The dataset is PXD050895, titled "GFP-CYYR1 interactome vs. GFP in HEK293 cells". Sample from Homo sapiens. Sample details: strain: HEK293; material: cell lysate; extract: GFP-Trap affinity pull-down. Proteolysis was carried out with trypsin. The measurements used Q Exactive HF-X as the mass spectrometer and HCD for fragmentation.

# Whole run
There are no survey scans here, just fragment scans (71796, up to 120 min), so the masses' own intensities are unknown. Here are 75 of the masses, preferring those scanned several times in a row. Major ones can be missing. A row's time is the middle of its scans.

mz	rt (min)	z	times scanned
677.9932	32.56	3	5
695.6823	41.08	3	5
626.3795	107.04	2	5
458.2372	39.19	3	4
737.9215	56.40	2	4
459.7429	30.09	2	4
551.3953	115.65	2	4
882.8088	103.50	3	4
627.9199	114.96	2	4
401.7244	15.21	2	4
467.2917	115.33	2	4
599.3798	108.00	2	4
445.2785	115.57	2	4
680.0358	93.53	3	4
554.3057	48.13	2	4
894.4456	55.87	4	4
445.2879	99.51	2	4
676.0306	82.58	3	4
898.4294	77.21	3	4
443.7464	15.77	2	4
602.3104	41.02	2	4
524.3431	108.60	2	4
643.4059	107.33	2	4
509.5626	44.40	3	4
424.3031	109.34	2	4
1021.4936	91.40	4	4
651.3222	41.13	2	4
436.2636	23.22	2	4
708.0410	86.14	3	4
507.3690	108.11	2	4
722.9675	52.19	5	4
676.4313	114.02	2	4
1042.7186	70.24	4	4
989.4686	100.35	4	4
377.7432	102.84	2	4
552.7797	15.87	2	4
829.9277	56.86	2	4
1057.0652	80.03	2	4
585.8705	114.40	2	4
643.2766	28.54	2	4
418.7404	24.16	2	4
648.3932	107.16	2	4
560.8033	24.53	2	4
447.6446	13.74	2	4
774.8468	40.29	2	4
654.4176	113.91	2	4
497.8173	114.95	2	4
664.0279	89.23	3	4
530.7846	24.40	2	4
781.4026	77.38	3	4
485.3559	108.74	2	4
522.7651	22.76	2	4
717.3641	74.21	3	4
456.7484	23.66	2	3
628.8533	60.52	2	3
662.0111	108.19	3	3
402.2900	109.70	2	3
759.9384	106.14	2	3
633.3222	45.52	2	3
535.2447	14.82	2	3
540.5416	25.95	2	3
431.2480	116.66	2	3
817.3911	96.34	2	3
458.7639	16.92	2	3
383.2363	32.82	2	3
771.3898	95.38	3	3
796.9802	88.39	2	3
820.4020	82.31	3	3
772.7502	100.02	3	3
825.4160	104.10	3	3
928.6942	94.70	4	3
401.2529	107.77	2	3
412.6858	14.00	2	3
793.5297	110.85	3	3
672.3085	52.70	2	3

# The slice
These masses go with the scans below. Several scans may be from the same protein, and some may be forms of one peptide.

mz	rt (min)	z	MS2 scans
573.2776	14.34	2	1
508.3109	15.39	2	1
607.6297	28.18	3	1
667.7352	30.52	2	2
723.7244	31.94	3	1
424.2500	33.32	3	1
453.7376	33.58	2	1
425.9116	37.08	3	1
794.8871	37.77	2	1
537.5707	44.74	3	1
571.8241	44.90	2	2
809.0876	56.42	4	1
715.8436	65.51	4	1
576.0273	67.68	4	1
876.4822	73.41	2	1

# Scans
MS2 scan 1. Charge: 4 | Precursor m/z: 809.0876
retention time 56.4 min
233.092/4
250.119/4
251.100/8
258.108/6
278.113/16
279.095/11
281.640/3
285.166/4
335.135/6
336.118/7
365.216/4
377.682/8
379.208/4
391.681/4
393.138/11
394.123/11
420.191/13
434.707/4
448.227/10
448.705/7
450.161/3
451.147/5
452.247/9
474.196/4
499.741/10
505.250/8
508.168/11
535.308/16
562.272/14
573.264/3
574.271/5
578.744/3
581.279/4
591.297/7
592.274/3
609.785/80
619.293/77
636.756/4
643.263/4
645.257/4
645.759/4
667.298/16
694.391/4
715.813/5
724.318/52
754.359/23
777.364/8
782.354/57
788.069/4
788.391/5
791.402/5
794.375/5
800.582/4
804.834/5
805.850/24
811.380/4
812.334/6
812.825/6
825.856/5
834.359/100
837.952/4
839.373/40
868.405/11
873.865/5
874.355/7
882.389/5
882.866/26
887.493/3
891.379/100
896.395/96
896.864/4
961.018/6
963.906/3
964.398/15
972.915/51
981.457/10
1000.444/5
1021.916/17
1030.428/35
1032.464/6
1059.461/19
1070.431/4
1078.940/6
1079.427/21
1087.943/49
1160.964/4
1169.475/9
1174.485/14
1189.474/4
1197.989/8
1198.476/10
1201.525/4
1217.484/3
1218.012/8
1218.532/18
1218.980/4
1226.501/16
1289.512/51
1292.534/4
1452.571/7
Labelled peaks: [(379.208, "y3 +FGR"), (535.308, "y4 +R"), (794.375, "y7 +GSD"), (499.741, "y9 2+ +GF"), (581.279, "y10 2+ +Y"), (609.785, "y11 2+ +G"), (667.298, "y12 2+ +D"), (724.318, "y13 2+ +N"), (805.850, "y14 2+ +Y"), (834.359, "y15 2+ +G"), (891.379, "y16 2+ +N"), (972.915, "y17 2+ +Y"), (1030.428, "y18 2+ +D"), (1087.943, "y19 2+ +D"), (1169.475, "y20 2+ +Y"), (1197.989, "y21 2+ +G"), (1226.501, "y22 2+ +G"), (285.166, "b3 +RGA"), (448.227, "b4 +Y"), (505.250, "b5 +G"), (562.272, "b6 +G"), (281.640, "b6 2+"), (619.293, "b7 +G"), (782.354, "b8 +Y"), (391.681, "b8 2+"), (839.373, "b9 +G"), (420.191, "b9 2+"), (896.395, "b10 +G"), (448.705, "b10 2+"), (1059.461, "b11 +Y"), (1174.485, "b12 +D"), (1289.512, "b13 +D"), (645.257, "b13 2+"), (1452.571, "b14 +Y"), (812.334, "b16 2+ +NG"), (777.364, "y7-NH3"), (981.457, "y9-NH3"), (1201.525, "y11-NH3"), (715.813, "y13-NH3 2+"), (825.856, "y15-NH3 2+"), (882.389, "y16-H2O 2+"), (882.866, "y16-NH3 2+"), (963.906, "y17-H2O 2+"), (964.398, "y17-NH3 2+"), (1021.916, "y18-NH3 2+"), (1078.940, "y19-H2O 2+"), (1079.427, "y19-NH3 2+"), (1160.964, "y20-NH3 2+"), (1189.474, "y21-NH3 2+"), (1217.484, "y22-H2O 2+"), (578.744, "b12-H2O 2+"), (636.756, "b13-NH3 2+"), (591.297, "a7"), (754.359, "a8"), (811.380, "a9"), (868.405, "a10"), (804.834, "prec-NH3 4+"), (250.119, "int. YN-CO"), (251.100, "int. YD-CO"), (278.113, "int. YN"), (279.095, "int. YD"), (335.135, "int. YNG"), (336.118, "int. GYD"), (393.138, "int. DYN"), (394.123, "int. YDD"), (450.161, "int. DYNG"), (451.147, "int. GYDD"), (508.168, "int. DDYN"), (645.759, "b13 2+ 13C")]
Putative peptide: RGAYGGGYGGYDDYNGYNDGYGFGSDRFGR (99%)
From: Heterogeneous nuclear ribonucleoprotein H (HNRNPH1, P31943)

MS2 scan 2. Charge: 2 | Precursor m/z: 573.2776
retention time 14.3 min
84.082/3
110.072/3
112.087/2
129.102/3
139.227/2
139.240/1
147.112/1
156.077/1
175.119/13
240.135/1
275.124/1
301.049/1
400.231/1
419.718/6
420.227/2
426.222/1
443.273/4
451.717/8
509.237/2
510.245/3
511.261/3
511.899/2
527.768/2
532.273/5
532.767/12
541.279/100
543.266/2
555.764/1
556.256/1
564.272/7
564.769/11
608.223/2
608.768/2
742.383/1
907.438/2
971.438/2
Labelled peaks: [(175.119, "y1 +R"), (451.717, "y7 2+"), (400.231, "b3 +KDR"), (971.438, "b8"), (419.718, "y7-CH4SO 2+"), (511.261, "b4-H2O"), (907.438, "b8-CH4SO"), (541.279, "prec-CH4SO 2+"), (564.272, "prec-H2O 2+"), (564.769, "prec-NH3 2+"), (84.082, "imm. K-NH3"), (110.072, "imm. H"), (112.087, "imm. R-NH3")]
Putative peptide: KDRETM[Oxidation]GHR (99%)
From: Heterogeneous nuclear ribonucleoprotein H (HNRNPH1, P31943) (or a close relative)

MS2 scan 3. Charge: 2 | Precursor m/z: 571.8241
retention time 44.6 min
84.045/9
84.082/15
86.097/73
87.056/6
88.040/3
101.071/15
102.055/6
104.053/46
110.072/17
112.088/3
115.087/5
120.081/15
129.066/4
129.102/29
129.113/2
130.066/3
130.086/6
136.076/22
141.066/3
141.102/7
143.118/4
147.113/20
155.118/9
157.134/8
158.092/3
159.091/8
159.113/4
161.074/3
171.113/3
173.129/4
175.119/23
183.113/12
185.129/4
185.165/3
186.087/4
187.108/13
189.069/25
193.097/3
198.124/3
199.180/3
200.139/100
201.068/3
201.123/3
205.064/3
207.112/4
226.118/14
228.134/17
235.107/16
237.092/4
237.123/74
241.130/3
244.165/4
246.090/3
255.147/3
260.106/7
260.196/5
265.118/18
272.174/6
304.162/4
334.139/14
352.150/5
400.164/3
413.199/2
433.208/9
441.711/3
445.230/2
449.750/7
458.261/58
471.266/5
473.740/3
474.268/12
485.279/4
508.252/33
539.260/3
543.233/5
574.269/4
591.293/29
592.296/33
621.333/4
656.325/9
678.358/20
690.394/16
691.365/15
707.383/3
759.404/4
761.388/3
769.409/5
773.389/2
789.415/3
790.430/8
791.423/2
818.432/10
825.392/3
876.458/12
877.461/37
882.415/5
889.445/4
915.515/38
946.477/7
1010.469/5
Labelled peaks: [(147.113, "y1 +K"), (260.196, "y2 +L"), (915.515, "y8"), (458.261, "y8 2+"), (228.134, "b2 +NI"), (129.102, "y1-H2O"), (130.086, "y1-NH3"), (449.750, "y8-NH3 2+"), (87.056, "a1"), (200.139, "a2"), (656.325, "int. PQSTEI"), (84.045, "imm. E-H2O"), (84.082, "imm. K-NH3"), (86.097, "imm. L/I"), (101.071, "imm. Q"), (102.055, "imm. E")]
Putative peptide: NIPQSTEILK (90%)
From: Proteasome assembly chaperone 1 (PSMG1, O95456)

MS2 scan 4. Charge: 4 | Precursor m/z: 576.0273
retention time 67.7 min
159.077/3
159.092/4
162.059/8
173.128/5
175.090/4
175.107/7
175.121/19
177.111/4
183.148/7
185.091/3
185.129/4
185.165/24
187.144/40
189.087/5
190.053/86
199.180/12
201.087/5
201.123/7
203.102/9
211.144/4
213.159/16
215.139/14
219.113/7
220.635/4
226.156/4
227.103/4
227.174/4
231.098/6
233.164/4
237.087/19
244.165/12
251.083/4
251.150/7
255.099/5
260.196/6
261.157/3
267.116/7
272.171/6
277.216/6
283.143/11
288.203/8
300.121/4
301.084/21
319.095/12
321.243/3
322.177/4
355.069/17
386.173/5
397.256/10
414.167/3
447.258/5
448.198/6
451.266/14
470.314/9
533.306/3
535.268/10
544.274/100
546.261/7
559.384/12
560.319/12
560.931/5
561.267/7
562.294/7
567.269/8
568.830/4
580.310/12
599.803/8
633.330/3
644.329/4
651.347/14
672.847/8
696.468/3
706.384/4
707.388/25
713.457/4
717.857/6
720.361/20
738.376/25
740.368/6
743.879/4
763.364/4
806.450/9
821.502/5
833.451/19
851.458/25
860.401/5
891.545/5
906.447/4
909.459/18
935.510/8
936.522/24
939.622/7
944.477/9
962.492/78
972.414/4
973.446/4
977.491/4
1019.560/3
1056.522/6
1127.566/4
Labelled peaks: [(260.196, "y2 +LK"), (397.256, "y3 +H"), (560.319, "y4 +Y"), (707.388, "y5 +F"), (806.450, "y6 +V"), (909.459, "y7 +C"), (1056.522, "y8 +F"), (1127.566, "y9 +A"), (203.102, "b2 +TT"), (185.091, "b2-H2O"), (300.121, "b3-H2O"), (175.107, "a2")]
Putative peptide: TTDTTHLSSTEAFCVFYHLK (90%)
From: Proteasome assembly chaperone 1 (PSMG1, O95456)

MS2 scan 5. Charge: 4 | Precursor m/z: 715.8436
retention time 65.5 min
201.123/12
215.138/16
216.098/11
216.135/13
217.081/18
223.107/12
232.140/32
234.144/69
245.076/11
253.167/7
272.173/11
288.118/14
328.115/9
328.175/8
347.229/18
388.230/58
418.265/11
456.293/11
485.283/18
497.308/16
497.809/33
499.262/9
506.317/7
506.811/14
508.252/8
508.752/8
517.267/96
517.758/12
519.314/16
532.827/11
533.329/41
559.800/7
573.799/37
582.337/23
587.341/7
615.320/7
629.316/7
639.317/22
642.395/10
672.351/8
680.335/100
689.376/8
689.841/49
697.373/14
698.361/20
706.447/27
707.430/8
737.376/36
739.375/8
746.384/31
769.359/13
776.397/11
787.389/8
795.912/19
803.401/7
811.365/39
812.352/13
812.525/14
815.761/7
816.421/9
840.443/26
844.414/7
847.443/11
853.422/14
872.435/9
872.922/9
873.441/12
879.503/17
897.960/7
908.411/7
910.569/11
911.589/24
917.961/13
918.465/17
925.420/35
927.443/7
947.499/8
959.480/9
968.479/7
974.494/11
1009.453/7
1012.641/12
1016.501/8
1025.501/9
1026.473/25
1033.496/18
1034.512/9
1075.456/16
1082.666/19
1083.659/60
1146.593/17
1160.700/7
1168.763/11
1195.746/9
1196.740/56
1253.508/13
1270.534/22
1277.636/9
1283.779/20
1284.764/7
Labelled peaks: [(232.140, "y2 +GR"), (388.230, "y4 +GV"), (517.267, "y5 +E"), (680.335, "y6 +Y"), (811.365, "y7 +M"), (925.420, "y8 +N"), (1026.473, "y9 +T"), (1270.534, "y11 +DE"), (587.341, "b5"), (803.401, "b7 +TD"), (1033.496, "b9 +TE"), (1146.593, "b10 +I"), (573.799, "b10 2+"), (1277.636, "b11 +M"), (639.317, "b11 2+"), (689.841, "b12 2+ +T"), (746.384, "b13 2+ +L"), (795.912, "b14 2+ +V"), (853.422, "b15 2+ +D"), (917.961, "b16 2+ +E"), (968.479, "b17 2+ +T"), (1025.501, "b18 2+ +N"), (499.262, "y5-H2O"), (1009.453, "y9-NH3"), (1253.508, "y11-NH3"), (508.252, "b9-H2O 2+"), (508.752, "b9-NH3 2+"), (737.376, "b13-H2O 2+"), (844.414, "b15-H2O 2+"), (959.480, "b17-H2O 2+"), (1016.501, "b18-H2O 2+"), (215.138, "int. LT"), (216.098, "int. TN"), (217.081, "int. TD"), (245.076, "int. DE"), (918.465, "b16 2+ 13C")]
Putative peptide: KHAHLTDTEIMTLVDETNMYEGVGR (99%)
From: Prefoldin subunit 1 (PFDN1, O60925)
Further peaks fit a co-eluting peptide: IRVESLLVTAISK/2 at m/z 714.94, with y2 234.144, y3 347.229, y4 418.265, y5 519.314, b8 910.569, b11 1195.746

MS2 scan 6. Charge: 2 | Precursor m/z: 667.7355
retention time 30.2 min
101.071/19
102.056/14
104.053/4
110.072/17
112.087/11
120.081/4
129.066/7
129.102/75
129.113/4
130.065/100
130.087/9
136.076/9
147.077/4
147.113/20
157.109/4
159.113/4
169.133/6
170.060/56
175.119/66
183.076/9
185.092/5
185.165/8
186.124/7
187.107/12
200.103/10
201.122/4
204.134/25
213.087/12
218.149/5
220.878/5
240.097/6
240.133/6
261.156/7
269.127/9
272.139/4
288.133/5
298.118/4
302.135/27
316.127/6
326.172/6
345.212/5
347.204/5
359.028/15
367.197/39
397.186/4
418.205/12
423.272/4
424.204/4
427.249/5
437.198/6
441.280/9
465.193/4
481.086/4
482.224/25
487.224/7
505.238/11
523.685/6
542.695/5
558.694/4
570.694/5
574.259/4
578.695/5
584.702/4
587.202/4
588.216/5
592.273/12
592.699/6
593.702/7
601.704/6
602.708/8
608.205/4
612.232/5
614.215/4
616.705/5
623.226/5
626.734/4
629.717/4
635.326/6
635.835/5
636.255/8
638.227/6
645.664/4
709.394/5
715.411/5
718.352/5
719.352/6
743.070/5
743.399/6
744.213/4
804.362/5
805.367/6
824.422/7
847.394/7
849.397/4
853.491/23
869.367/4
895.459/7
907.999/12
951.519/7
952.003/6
Labelled peaks: no assignments
Putative peptide: none found
Some peaks fit a peptide that may have been co-isolated: M[Oxidation]VRESVEQQADSFKATR/3 at m/z 666.66, with y1 175.119, y3 347.204, y6 709.394, b6 718.352, y7 824.422, b7 847.394, y8 895.459

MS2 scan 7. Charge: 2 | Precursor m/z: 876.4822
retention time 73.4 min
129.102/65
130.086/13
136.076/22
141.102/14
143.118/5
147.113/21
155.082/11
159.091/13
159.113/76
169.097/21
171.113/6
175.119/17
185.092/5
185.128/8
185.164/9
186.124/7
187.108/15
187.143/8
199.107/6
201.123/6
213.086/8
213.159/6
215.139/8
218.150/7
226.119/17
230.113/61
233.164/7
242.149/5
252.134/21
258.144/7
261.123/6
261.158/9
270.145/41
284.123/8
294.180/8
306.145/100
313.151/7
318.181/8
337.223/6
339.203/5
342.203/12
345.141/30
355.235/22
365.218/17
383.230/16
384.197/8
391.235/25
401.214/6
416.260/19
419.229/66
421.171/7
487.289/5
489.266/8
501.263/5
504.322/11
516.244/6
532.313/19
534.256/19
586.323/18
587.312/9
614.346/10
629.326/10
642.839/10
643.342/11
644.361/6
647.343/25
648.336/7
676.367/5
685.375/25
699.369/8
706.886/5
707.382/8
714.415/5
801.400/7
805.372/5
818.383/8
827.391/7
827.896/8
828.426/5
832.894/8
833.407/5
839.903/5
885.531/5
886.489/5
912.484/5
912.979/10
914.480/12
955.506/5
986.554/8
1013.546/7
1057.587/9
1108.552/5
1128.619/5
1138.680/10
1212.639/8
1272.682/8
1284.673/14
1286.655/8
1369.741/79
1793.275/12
Labelled peaks: [(175.119, "y1 +R"), (416.260, "y4 +GLA"), (644.361, "y6 +LD"), (885.531, "y8 +LQ"), (986.554, "y9 +T"), (1057.587, "y10 +A"), (1128.619, "y11 +A"), (1272.682, "y13 +GS"), (1369.741, "y14 +P"), (685.375, "y14 2+"), (169.097, "b2 +AP"), (270.145, "b3 +T"), (383.230, "b4 +L"), (676.367, "y14-H2O 2+"), (252.134, "b3-H2O"), (365.218, "b4-H2O"), (141.102, "a2"), (242.149, "a3"), (355.235, "a4"), (230.113, "int. SAA"), (313.151, "int. PGSA")]
Putative peptide: APTLPGSAATLQLDGLAR (99%)
From: Mediator of RNA polymerase II transcription subunit 16 (MED16, Q9Y2X0)

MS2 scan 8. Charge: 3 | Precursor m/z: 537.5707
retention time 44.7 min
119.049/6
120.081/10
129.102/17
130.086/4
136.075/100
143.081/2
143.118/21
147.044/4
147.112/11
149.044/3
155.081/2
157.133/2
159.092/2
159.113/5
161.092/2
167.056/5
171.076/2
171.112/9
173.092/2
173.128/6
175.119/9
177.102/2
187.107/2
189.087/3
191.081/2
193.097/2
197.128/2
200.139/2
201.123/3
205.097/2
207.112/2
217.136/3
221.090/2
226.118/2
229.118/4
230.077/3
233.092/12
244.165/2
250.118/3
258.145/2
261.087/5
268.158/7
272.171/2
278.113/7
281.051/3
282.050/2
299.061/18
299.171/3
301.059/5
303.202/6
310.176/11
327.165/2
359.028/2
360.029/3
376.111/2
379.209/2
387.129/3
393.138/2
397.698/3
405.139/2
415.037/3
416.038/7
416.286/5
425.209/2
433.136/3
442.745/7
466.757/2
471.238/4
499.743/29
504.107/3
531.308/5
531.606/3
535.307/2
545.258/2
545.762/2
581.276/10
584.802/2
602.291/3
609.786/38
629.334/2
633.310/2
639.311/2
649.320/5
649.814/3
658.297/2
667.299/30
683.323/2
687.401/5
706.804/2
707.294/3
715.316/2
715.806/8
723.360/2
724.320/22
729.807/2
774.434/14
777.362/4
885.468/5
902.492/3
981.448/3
Compared with scan 1, this peptide measures about 1622.63 Da lighter. Recurring here: that scan's y3, y4, y9 2+, y10 2+, y11 2+, y12 2+ and y13 2+.
Labelled peaks: [(175.119, "y1 +R"), (379.209, "y3 +FG"), (535.307, "y4 +R"), (268.158, "y4 2+"), (397.698, "y7 2+ +GSD"), (499.743, "y9 2+ +GF"), (581.276, "y10 2+ +Y"), (609.786, "y11 2+ +G"), (667.299, "y12 2+ +D"), (724.320, "y13 2+ +N"), (278.113, "b2 +YN"), (393.138, "b3 +D"), (633.310, "y5-NH3"), (777.362, "y7-NH3"), (981.448, "y9-NH3"), (658.297, "y12-H2O 2+"), (715.316, "y13-H2O 2+"), (715.806, "y13-NH3 2+"), (261.087, "b2-NH3"), (376.111, "b3-NH3"), (433.136, "b4-NH3"), (250.118, "a2"), (177.102, "int. GF-CO"), (193.097, "int. GY-CO"), (205.097, "int. GF"), (221.090, "int. GY"), (230.077, "int. ND"), (120.081, "imm. F"), (136.075, "imm. Y")]
Putative peptide: YNDGYGFGSDRFGR (99%)
From: Heterogeneous nuclear ribonucleoprotein H (HNRNPH1, P31943) (or a close relative)

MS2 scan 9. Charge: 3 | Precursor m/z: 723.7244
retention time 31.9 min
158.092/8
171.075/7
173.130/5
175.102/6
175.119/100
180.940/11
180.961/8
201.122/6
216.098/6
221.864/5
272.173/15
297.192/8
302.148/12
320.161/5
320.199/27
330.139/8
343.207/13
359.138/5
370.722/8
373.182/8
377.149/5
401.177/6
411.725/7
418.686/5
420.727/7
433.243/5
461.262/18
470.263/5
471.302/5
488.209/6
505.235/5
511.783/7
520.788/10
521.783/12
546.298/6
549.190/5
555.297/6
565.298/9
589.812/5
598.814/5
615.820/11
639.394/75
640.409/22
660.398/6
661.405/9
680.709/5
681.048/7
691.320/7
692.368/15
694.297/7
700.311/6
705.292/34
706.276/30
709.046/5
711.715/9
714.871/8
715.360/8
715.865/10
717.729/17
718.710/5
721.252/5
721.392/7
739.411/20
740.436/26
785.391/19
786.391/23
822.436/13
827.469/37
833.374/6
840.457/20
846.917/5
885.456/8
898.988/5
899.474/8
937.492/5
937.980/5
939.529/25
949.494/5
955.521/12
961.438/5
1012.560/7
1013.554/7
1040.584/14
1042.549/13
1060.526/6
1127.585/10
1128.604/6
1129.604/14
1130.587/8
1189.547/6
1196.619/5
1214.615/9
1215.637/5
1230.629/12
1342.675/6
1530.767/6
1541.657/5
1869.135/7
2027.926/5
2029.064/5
Labelled peaks: [(175.119, "y1 +R"), (272.173, "y2 +P"), (343.207, "y3 +A"), (471.302, "y4 +K"), (639.394, "y6 +PA"), (320.199, "y6 2+"), (740.436, "y7 +T"), (370.722, "y7 2+"), (827.469, "y8 +S"), (955.521, "y9 +Q"), (1042.549, "y10 +S"), (521.783, "y10 2+"), (1129.604, "y11 +S"), (565.298, "y11 2+"), (1230.629, "y12 +T"), (615.820, "y12 2+"), (715.865, "y14 2+ +TV"), (898.988, "y18 2+"), (680.709, "y20 3+ +SR"), (373.182, "b3 +ESR"), (739.411, "b7"), (840.457, "b8 +T"), (420.727, "b8 2+"), (939.529, "b9 +V"), (470.263, "b9 2+"), (1040.584, "b10 +T"), (520.788, "b10 2+"), (1127.585, "b11 +S"), (1214.615, "b12 +S"), (1342.675, "b13 +Q"), (715.360, "b14 2+ +S"), (1530.767, "b15 +T"), (949.494, "b19 2+"), (158.092, "y1-NH3"), (721.392, "b7-H2O"), (822.436, "b8-H2O"), (411.725, "b8-H2O 2+"), (461.262, "b9-H2O 2+"), (511.783, "b10-H2O 2+"), (555.297, "b11-H2O 2+"), (1196.619, "b12-H2O"), (598.814, "b12-H2O 2+"), (717.729, "prec-H2O 3+"), (201.122, "int. VT"), (216.098, "int. SQ"), (297.192, "int. PAK"), (681.048, "y20 3+ 13C")]
Putative peptide: ESRPGLVTVTSSQSTPAKAPR (99%)
From: Denticleless protein homolog (DTL, Q9NZJ0)

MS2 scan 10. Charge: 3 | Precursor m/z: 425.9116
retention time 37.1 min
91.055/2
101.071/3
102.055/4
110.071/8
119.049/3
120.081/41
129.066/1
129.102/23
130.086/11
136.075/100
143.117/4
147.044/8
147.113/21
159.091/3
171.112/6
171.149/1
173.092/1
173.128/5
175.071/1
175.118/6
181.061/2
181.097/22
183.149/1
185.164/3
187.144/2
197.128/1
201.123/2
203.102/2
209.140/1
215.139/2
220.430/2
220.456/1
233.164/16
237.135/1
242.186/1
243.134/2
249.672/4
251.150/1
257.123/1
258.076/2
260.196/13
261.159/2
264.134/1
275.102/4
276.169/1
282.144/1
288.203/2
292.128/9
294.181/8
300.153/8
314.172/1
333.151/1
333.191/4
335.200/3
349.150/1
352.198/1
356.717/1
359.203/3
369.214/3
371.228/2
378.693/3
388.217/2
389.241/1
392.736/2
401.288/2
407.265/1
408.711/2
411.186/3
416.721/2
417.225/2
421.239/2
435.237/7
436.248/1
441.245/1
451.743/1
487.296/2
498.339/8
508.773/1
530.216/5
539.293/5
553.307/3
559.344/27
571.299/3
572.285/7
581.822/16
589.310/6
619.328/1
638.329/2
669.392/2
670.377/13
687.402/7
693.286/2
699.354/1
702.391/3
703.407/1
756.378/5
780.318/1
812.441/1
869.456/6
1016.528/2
Labelled peaks: [(147.113, "y1 +K"), (294.181, "y2 +F"), (407.265, "y3 +I"), (553.307, "y8 2+"), (581.822, "y9 2+ +G"), (388.217, "y9 3+"), (171.112, "b2 +IG"), (314.172, "b5 2+ +HRY"), (869.456, "b7 +IE"), (435.237, "b7 2+"), (129.102, "y1-H2O"), (130.086, "y1-NH3"), (276.169, "y2-H2O"), (143.117, "a2"), (215.139, "int. IE-CO"), (233.164, "int. IF-CO"), (243.134, "int. IE"), (261.159, "int. IF"), (102.055, "imm. E"), (110.071, "imm. H"), (120.081, "imm. F"), (136.075, "imm. Y")]
Putative peptide: IGHRYIEIFK (95%)
From: Heterogeneous nuclear ribonucleoprotein H (HNRNPH1, P31943) (or a close relative)

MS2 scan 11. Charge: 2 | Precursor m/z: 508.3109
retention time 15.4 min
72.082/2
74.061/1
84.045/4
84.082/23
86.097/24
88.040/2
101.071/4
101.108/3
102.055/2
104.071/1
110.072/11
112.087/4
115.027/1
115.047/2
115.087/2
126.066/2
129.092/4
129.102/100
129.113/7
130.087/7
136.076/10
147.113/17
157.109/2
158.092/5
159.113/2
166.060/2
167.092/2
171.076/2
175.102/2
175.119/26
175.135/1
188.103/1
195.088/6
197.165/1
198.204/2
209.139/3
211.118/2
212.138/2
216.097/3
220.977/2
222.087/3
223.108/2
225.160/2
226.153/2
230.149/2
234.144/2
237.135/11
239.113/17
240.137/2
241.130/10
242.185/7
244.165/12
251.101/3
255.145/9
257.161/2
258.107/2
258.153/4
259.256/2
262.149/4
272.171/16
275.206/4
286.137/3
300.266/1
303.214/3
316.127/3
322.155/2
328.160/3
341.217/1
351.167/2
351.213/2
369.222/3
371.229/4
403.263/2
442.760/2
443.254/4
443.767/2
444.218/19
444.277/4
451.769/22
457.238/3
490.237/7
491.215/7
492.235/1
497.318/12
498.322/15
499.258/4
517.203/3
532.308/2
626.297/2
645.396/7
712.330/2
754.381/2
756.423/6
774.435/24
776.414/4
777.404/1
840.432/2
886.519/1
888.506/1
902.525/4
Labelled peaks: [(147.113, "y1 +K"), (275.206, "y2 +K"), (403.263, "y3 +Q"), (532.308, "y4 +E"), (645.396, "y5 +L"), (774.435, "y6 +E"), (902.525, "y7 +K"), (451.769, "y7 2+"), (242.185, "b2 +IK"), (371.229, "b3 +E"), (129.102, "y1-H2O"), (130.087, "y1-NH3"), (756.423, "y6-H2O"), (442.760, "y7-H2O 2+"), (443.254, "y7-NH3 2+"), (225.160, "b2-NH3"), (234.144, "b4-NH3 2+"), (84.045, "imm. E-H2O"), (84.082, "imm. K-NH3"), (86.097, "imm. L/I"), (101.071, "imm. Q"), (101.108, "imm. K"), (102.055, "imm. E")]
Putative peptide: IKELEQKK (98%)
From: Prefoldin subunit 1 (PFDN1, O60925)

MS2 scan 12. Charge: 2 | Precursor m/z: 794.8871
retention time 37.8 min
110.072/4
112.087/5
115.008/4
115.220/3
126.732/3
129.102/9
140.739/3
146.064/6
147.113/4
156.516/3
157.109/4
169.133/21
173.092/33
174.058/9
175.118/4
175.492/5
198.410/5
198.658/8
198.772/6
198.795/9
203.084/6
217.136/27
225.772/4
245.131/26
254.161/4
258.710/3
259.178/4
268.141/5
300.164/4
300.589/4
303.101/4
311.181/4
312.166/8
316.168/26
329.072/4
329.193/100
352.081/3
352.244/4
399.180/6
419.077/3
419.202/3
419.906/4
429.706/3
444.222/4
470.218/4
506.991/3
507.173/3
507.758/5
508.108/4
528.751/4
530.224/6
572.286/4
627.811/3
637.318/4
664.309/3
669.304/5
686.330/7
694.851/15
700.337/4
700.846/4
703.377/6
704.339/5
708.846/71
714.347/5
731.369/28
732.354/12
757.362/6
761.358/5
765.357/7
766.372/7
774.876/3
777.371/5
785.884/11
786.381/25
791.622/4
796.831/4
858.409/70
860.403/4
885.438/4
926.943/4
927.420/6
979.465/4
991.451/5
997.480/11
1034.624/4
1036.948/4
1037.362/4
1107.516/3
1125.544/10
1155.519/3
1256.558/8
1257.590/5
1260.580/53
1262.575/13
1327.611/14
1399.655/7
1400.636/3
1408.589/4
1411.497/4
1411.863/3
Labelled peaks: [(173.092, "y2 +PG"), (329.193, "y3 +R"), (444.222, "y4 +D"), (704.339, "y6 +PY"), (761.358, "y7 +G"), (858.409, "y8 +P"), (429.706, "y8 2+"), (507.758, "y9 2+ +R"), (245.131, "b2 +LM"), (316.168, "b3 +A"), (731.369, "b6 +MQR"), (885.438, "b8 +PG"), (1260.580, "b11 +PYD"), (708.846, "b12 2+ +R"), (757.362, "b13 2+ +P"), (311.181, "y3-H2O"), (312.166, "y3-NH3"), (686.330, "y6-H2O"), (997.480, "y9-NH3"), (1125.544, "y10-NH3"), (1327.611, "y12-NH3"), (664.309, "y12-NH3 2+"), (714.347, "b6-NH3"), (1399.655, "b12-NH3"), (700.337, "b12-NH3 2+"), (217.136, "a2"), (703.377, "a6"), (785.884, "prec-H2O 2+"), (786.381, "prec-NH3 2+"), (203.084, "int. MA"), (254.161, "int. RP"), (530.224, "int. PGPYD"), (112.087, "imm. R-NH3")]
Putative peptide: LMAMQRPGPYDRPG (99%)
From: Heterogeneous nuclear ribonucleoprotein H (HNRNPH1, P31943) (or a close relative)

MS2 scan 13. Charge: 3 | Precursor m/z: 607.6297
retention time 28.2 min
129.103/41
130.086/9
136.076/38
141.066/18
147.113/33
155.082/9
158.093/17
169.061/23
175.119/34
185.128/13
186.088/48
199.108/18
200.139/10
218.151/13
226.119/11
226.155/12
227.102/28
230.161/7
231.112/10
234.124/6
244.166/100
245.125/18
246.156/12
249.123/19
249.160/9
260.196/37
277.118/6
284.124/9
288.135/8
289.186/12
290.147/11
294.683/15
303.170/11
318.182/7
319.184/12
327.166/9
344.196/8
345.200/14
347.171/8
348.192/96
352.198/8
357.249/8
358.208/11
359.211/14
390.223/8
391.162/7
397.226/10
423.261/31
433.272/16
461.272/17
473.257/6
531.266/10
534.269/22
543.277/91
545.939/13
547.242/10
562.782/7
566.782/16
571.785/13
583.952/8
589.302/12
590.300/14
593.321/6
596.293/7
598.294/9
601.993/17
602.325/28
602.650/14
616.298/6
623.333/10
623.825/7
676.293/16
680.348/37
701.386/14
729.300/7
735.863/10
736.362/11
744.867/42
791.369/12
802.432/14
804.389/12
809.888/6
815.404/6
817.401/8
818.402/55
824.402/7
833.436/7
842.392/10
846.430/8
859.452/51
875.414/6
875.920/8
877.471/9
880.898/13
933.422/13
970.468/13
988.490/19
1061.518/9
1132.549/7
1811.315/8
Labelled peaks: [(175.119, "y1 +R"), (290.147, "y2 +D"), (547.242, "y4 +QE"), (676.293, "y5 +E"), (804.389, "y6 +K"), (933.422, "y7 +E"), (1061.518, "y8 +K"), (531.266, "y8 2+"), (1132.549, "y9 +A"), (566.782, "y9 2+"), (623.333, "y10 2+ +L"), (680.348, "y11 2+ +N"), (744.867, "y12 2+ +E"), (818.402, "y13 2+ +F"), (545.939, "y13 3+"), (875.414, "y14 2+ +N"), (583.952, "y14 3+"), (186.088, "b2 +AN"), (735.863, "y12-H2O 2+"), (736.362, "y12-NH3 2+"), (809.888, "y13-NH3 2+"), (169.061, "b2-NH3"), (158.093, "a2"), (391.162, "int. NFE"), (875.920, "y14 2+ 13C")]
Putative peptide: ANFENLAKEKEQEDR (99%)
From: Src substrate cortactin (CTTN, Q14247)
Further peaks fit a co-eluting peptide: AGPEGTSQEIPK/2 at m/z 607.31, with y1 147.113, b3 226.119, y2 244.166, y3 357.249, y6 701.386, y7 802.432, y8 859.452, y9 988.490

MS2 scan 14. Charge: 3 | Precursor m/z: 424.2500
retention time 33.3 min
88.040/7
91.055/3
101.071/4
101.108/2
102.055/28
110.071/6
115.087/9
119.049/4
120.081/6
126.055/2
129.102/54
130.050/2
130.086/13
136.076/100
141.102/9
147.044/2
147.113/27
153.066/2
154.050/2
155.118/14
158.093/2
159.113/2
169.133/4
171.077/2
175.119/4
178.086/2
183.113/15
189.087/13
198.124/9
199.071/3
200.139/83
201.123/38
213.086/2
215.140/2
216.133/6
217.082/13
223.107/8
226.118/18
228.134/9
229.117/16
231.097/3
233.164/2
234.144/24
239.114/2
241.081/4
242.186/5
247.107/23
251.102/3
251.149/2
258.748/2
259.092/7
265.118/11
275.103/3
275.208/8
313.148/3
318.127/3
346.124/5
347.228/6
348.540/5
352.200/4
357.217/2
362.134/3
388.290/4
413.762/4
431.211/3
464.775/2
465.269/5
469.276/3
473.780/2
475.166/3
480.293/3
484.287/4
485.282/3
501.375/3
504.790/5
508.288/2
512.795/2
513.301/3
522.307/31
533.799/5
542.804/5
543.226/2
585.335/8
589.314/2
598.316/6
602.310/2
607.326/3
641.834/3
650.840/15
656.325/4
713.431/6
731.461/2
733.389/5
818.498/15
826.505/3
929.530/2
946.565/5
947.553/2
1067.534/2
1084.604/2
Against scan 3, this peptide measures about 128.09 Da heavier. The peaks in common include that scan's b2 and y1. Moved by the same mass, divided by the ion's charge: scan 3's y2 to 388.290 (y3 here), y8 2+ to 522.307 (y9 2+ here).
Labelled peaks: [(147.113, "y1 +K"), (275.208, "y2 +K"), (388.290, "y3 +L"), (501.375, "y4 +I"), (731.461, "y6 +TE"), (818.498, "y7 +S"), (946.565, "y8 +Q"), (473.780, "y8 2+"), (522.307, "y9 2+ +P"), (348.540, "y9 3+"), (228.134, "b2 +NI"), (129.102, "y1-H2O"), (130.086, "y1-NH3"), (929.530, "y8-NH3"), (464.775, "y8-H2O 2+"), (465.269, "y8-NH3 2+"), (513.301, "y9-H2O 2+"), (200.139, "a2"), (313.148, "int. PQS"), (318.127, "int. STE"), (431.211, "int. STEI"), (656.325, "int. PQSTEI"), (101.071, "imm. Q"), (101.108, "imm. K"), (102.055, "imm. E")]
Putative peptide: NIPQSTEILKK (99%)
From: Proteasome assembly chaperone 1 (PSMG1, O95456)

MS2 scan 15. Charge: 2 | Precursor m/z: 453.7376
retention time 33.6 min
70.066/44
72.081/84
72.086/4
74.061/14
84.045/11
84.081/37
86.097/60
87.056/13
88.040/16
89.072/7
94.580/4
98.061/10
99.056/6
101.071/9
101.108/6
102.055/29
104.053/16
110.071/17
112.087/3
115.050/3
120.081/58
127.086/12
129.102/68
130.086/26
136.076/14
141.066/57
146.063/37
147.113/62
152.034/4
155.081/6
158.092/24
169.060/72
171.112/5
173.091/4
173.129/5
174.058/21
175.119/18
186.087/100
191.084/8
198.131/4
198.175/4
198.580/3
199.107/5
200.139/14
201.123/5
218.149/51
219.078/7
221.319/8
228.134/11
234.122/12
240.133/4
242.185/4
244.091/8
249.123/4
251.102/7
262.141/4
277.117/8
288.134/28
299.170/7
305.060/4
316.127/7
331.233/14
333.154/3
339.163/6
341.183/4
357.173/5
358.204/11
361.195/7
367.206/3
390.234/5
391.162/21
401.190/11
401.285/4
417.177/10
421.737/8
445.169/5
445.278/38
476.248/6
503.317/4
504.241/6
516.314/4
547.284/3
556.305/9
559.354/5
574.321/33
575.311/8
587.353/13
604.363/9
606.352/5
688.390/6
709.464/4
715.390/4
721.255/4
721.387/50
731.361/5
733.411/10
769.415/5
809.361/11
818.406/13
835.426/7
Compared with scan 13, this peptide measures about 914.41 Da lighter. Recurring here: that scan's b2. Moved by the same mass, divided by the ion's charge: that scan's y8 to 147.113 (y1 here), y13 2+ to 361.195 (y6 2+ here).
Labelled peaks: [(147.113, "y1 +K"), (218.149, "y2 +A"), (331.233, "y3 +L"), (445.278, "y4 +N"), (574.321, "y5 +E"), (721.387, "y6 +F"), (361.195, "y6 2+"), (835.426, "y7 +N"), (186.087, "b2 +AN"), (333.154, "b3 +F"), (129.102, "y1-H2O"), (130.086, "y1-NH3"), (200.139, "y2-H2O"), (201.123, "y2-NH3"), (556.305, "y5-H2O"), (818.406, "y7-NH3"), (169.060, "b2-NH3"), (316.127, "b3-NH3"), (445.169, "b4-NH3"), (158.092, "a2"), (228.134, "int. NL"), (244.091, "int. EN"), (249.123, "int. FE-CO"), (277.117, "int. FE"), (299.170, "int. NLA"), (339.163, "int. ENL-H2O"), (357.173, "int. ENL"), (391.162, "int. NFE"), (504.241, "int. FENL"), (84.045, "imm. E-H2O"), (84.081, "imm. K-NH3"), (86.097, "imm. L/I"), (87.056, "imm. N"), (101.108, "imm. K"), (102.055, "imm. E"), (120.081, "imm. F")]
Putative peptide: ANFENLAK (99%)
From: Src substrate cortactin (CTTN, Q14247)

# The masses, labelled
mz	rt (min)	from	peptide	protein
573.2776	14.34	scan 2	KDRETM[Oxidation]GHR	HNRNPH1 (or a close relative)
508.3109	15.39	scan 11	IKELEQKK	PFDN1
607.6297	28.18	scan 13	ANFENLAKEKEQEDR	CTTN
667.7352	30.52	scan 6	not assigned	-
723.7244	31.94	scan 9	ESRPGLVTVTSSQSTPAKAPR	DTL
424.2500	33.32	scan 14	NIPQSTEILKK	PSMG1
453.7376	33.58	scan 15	ANFENLAK	CTTN
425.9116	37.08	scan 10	IGHRYIEIFK	HNRNPH1 (or a close relative)
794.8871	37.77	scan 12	LMAMQRPGPYDRPG	HNRNPH1 (or a close relative)
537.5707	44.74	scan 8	YNDGYGFGSDRFGR	HNRNPH1 (or a close relative)
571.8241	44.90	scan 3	NIPQSTEILK	PSMG1
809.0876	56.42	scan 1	RGAYGGGYGGYDDYNGYNDGYGFGSDRFGR	HNRNPH1
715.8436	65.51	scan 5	KHAHLTDTEIMTLVDETNMYEGVGR	PFDN1
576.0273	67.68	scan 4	TTDTTHLSSTEAFCVFYHLK	PSMG1
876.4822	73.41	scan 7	APTLPGSAATLQLDGLAR	MED16

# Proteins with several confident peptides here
- Scans 1, 2, 8, 10 and 12: 5 peptides of Heterogeneous nuclear ribonucleoprotein H (HNRNPH1, P31943). These scans cover residues 73-81, 176-185, 201-214 and 233-262 of its 449 residues. 4 of the peptides could also come from a close relative.
- Scans 3, 4 and 14: 3 peptides of Proteasome assembly chaperone 1 (PSMG1, O95456). These scans cover residues 108-127 and 265-275 of its 288 residues.
- Scans 5 and 11: 2 peptides of Prefoldin subunit 1 (PFDN1, O60925). These scans cover residues 42-66 and 91-98 of its 122 residues.
- Scans 13 and 15: 2 peptides of Src substrate cortactin (CTTN, Q14247). These scans cover residues 352-366 of its 550 residues.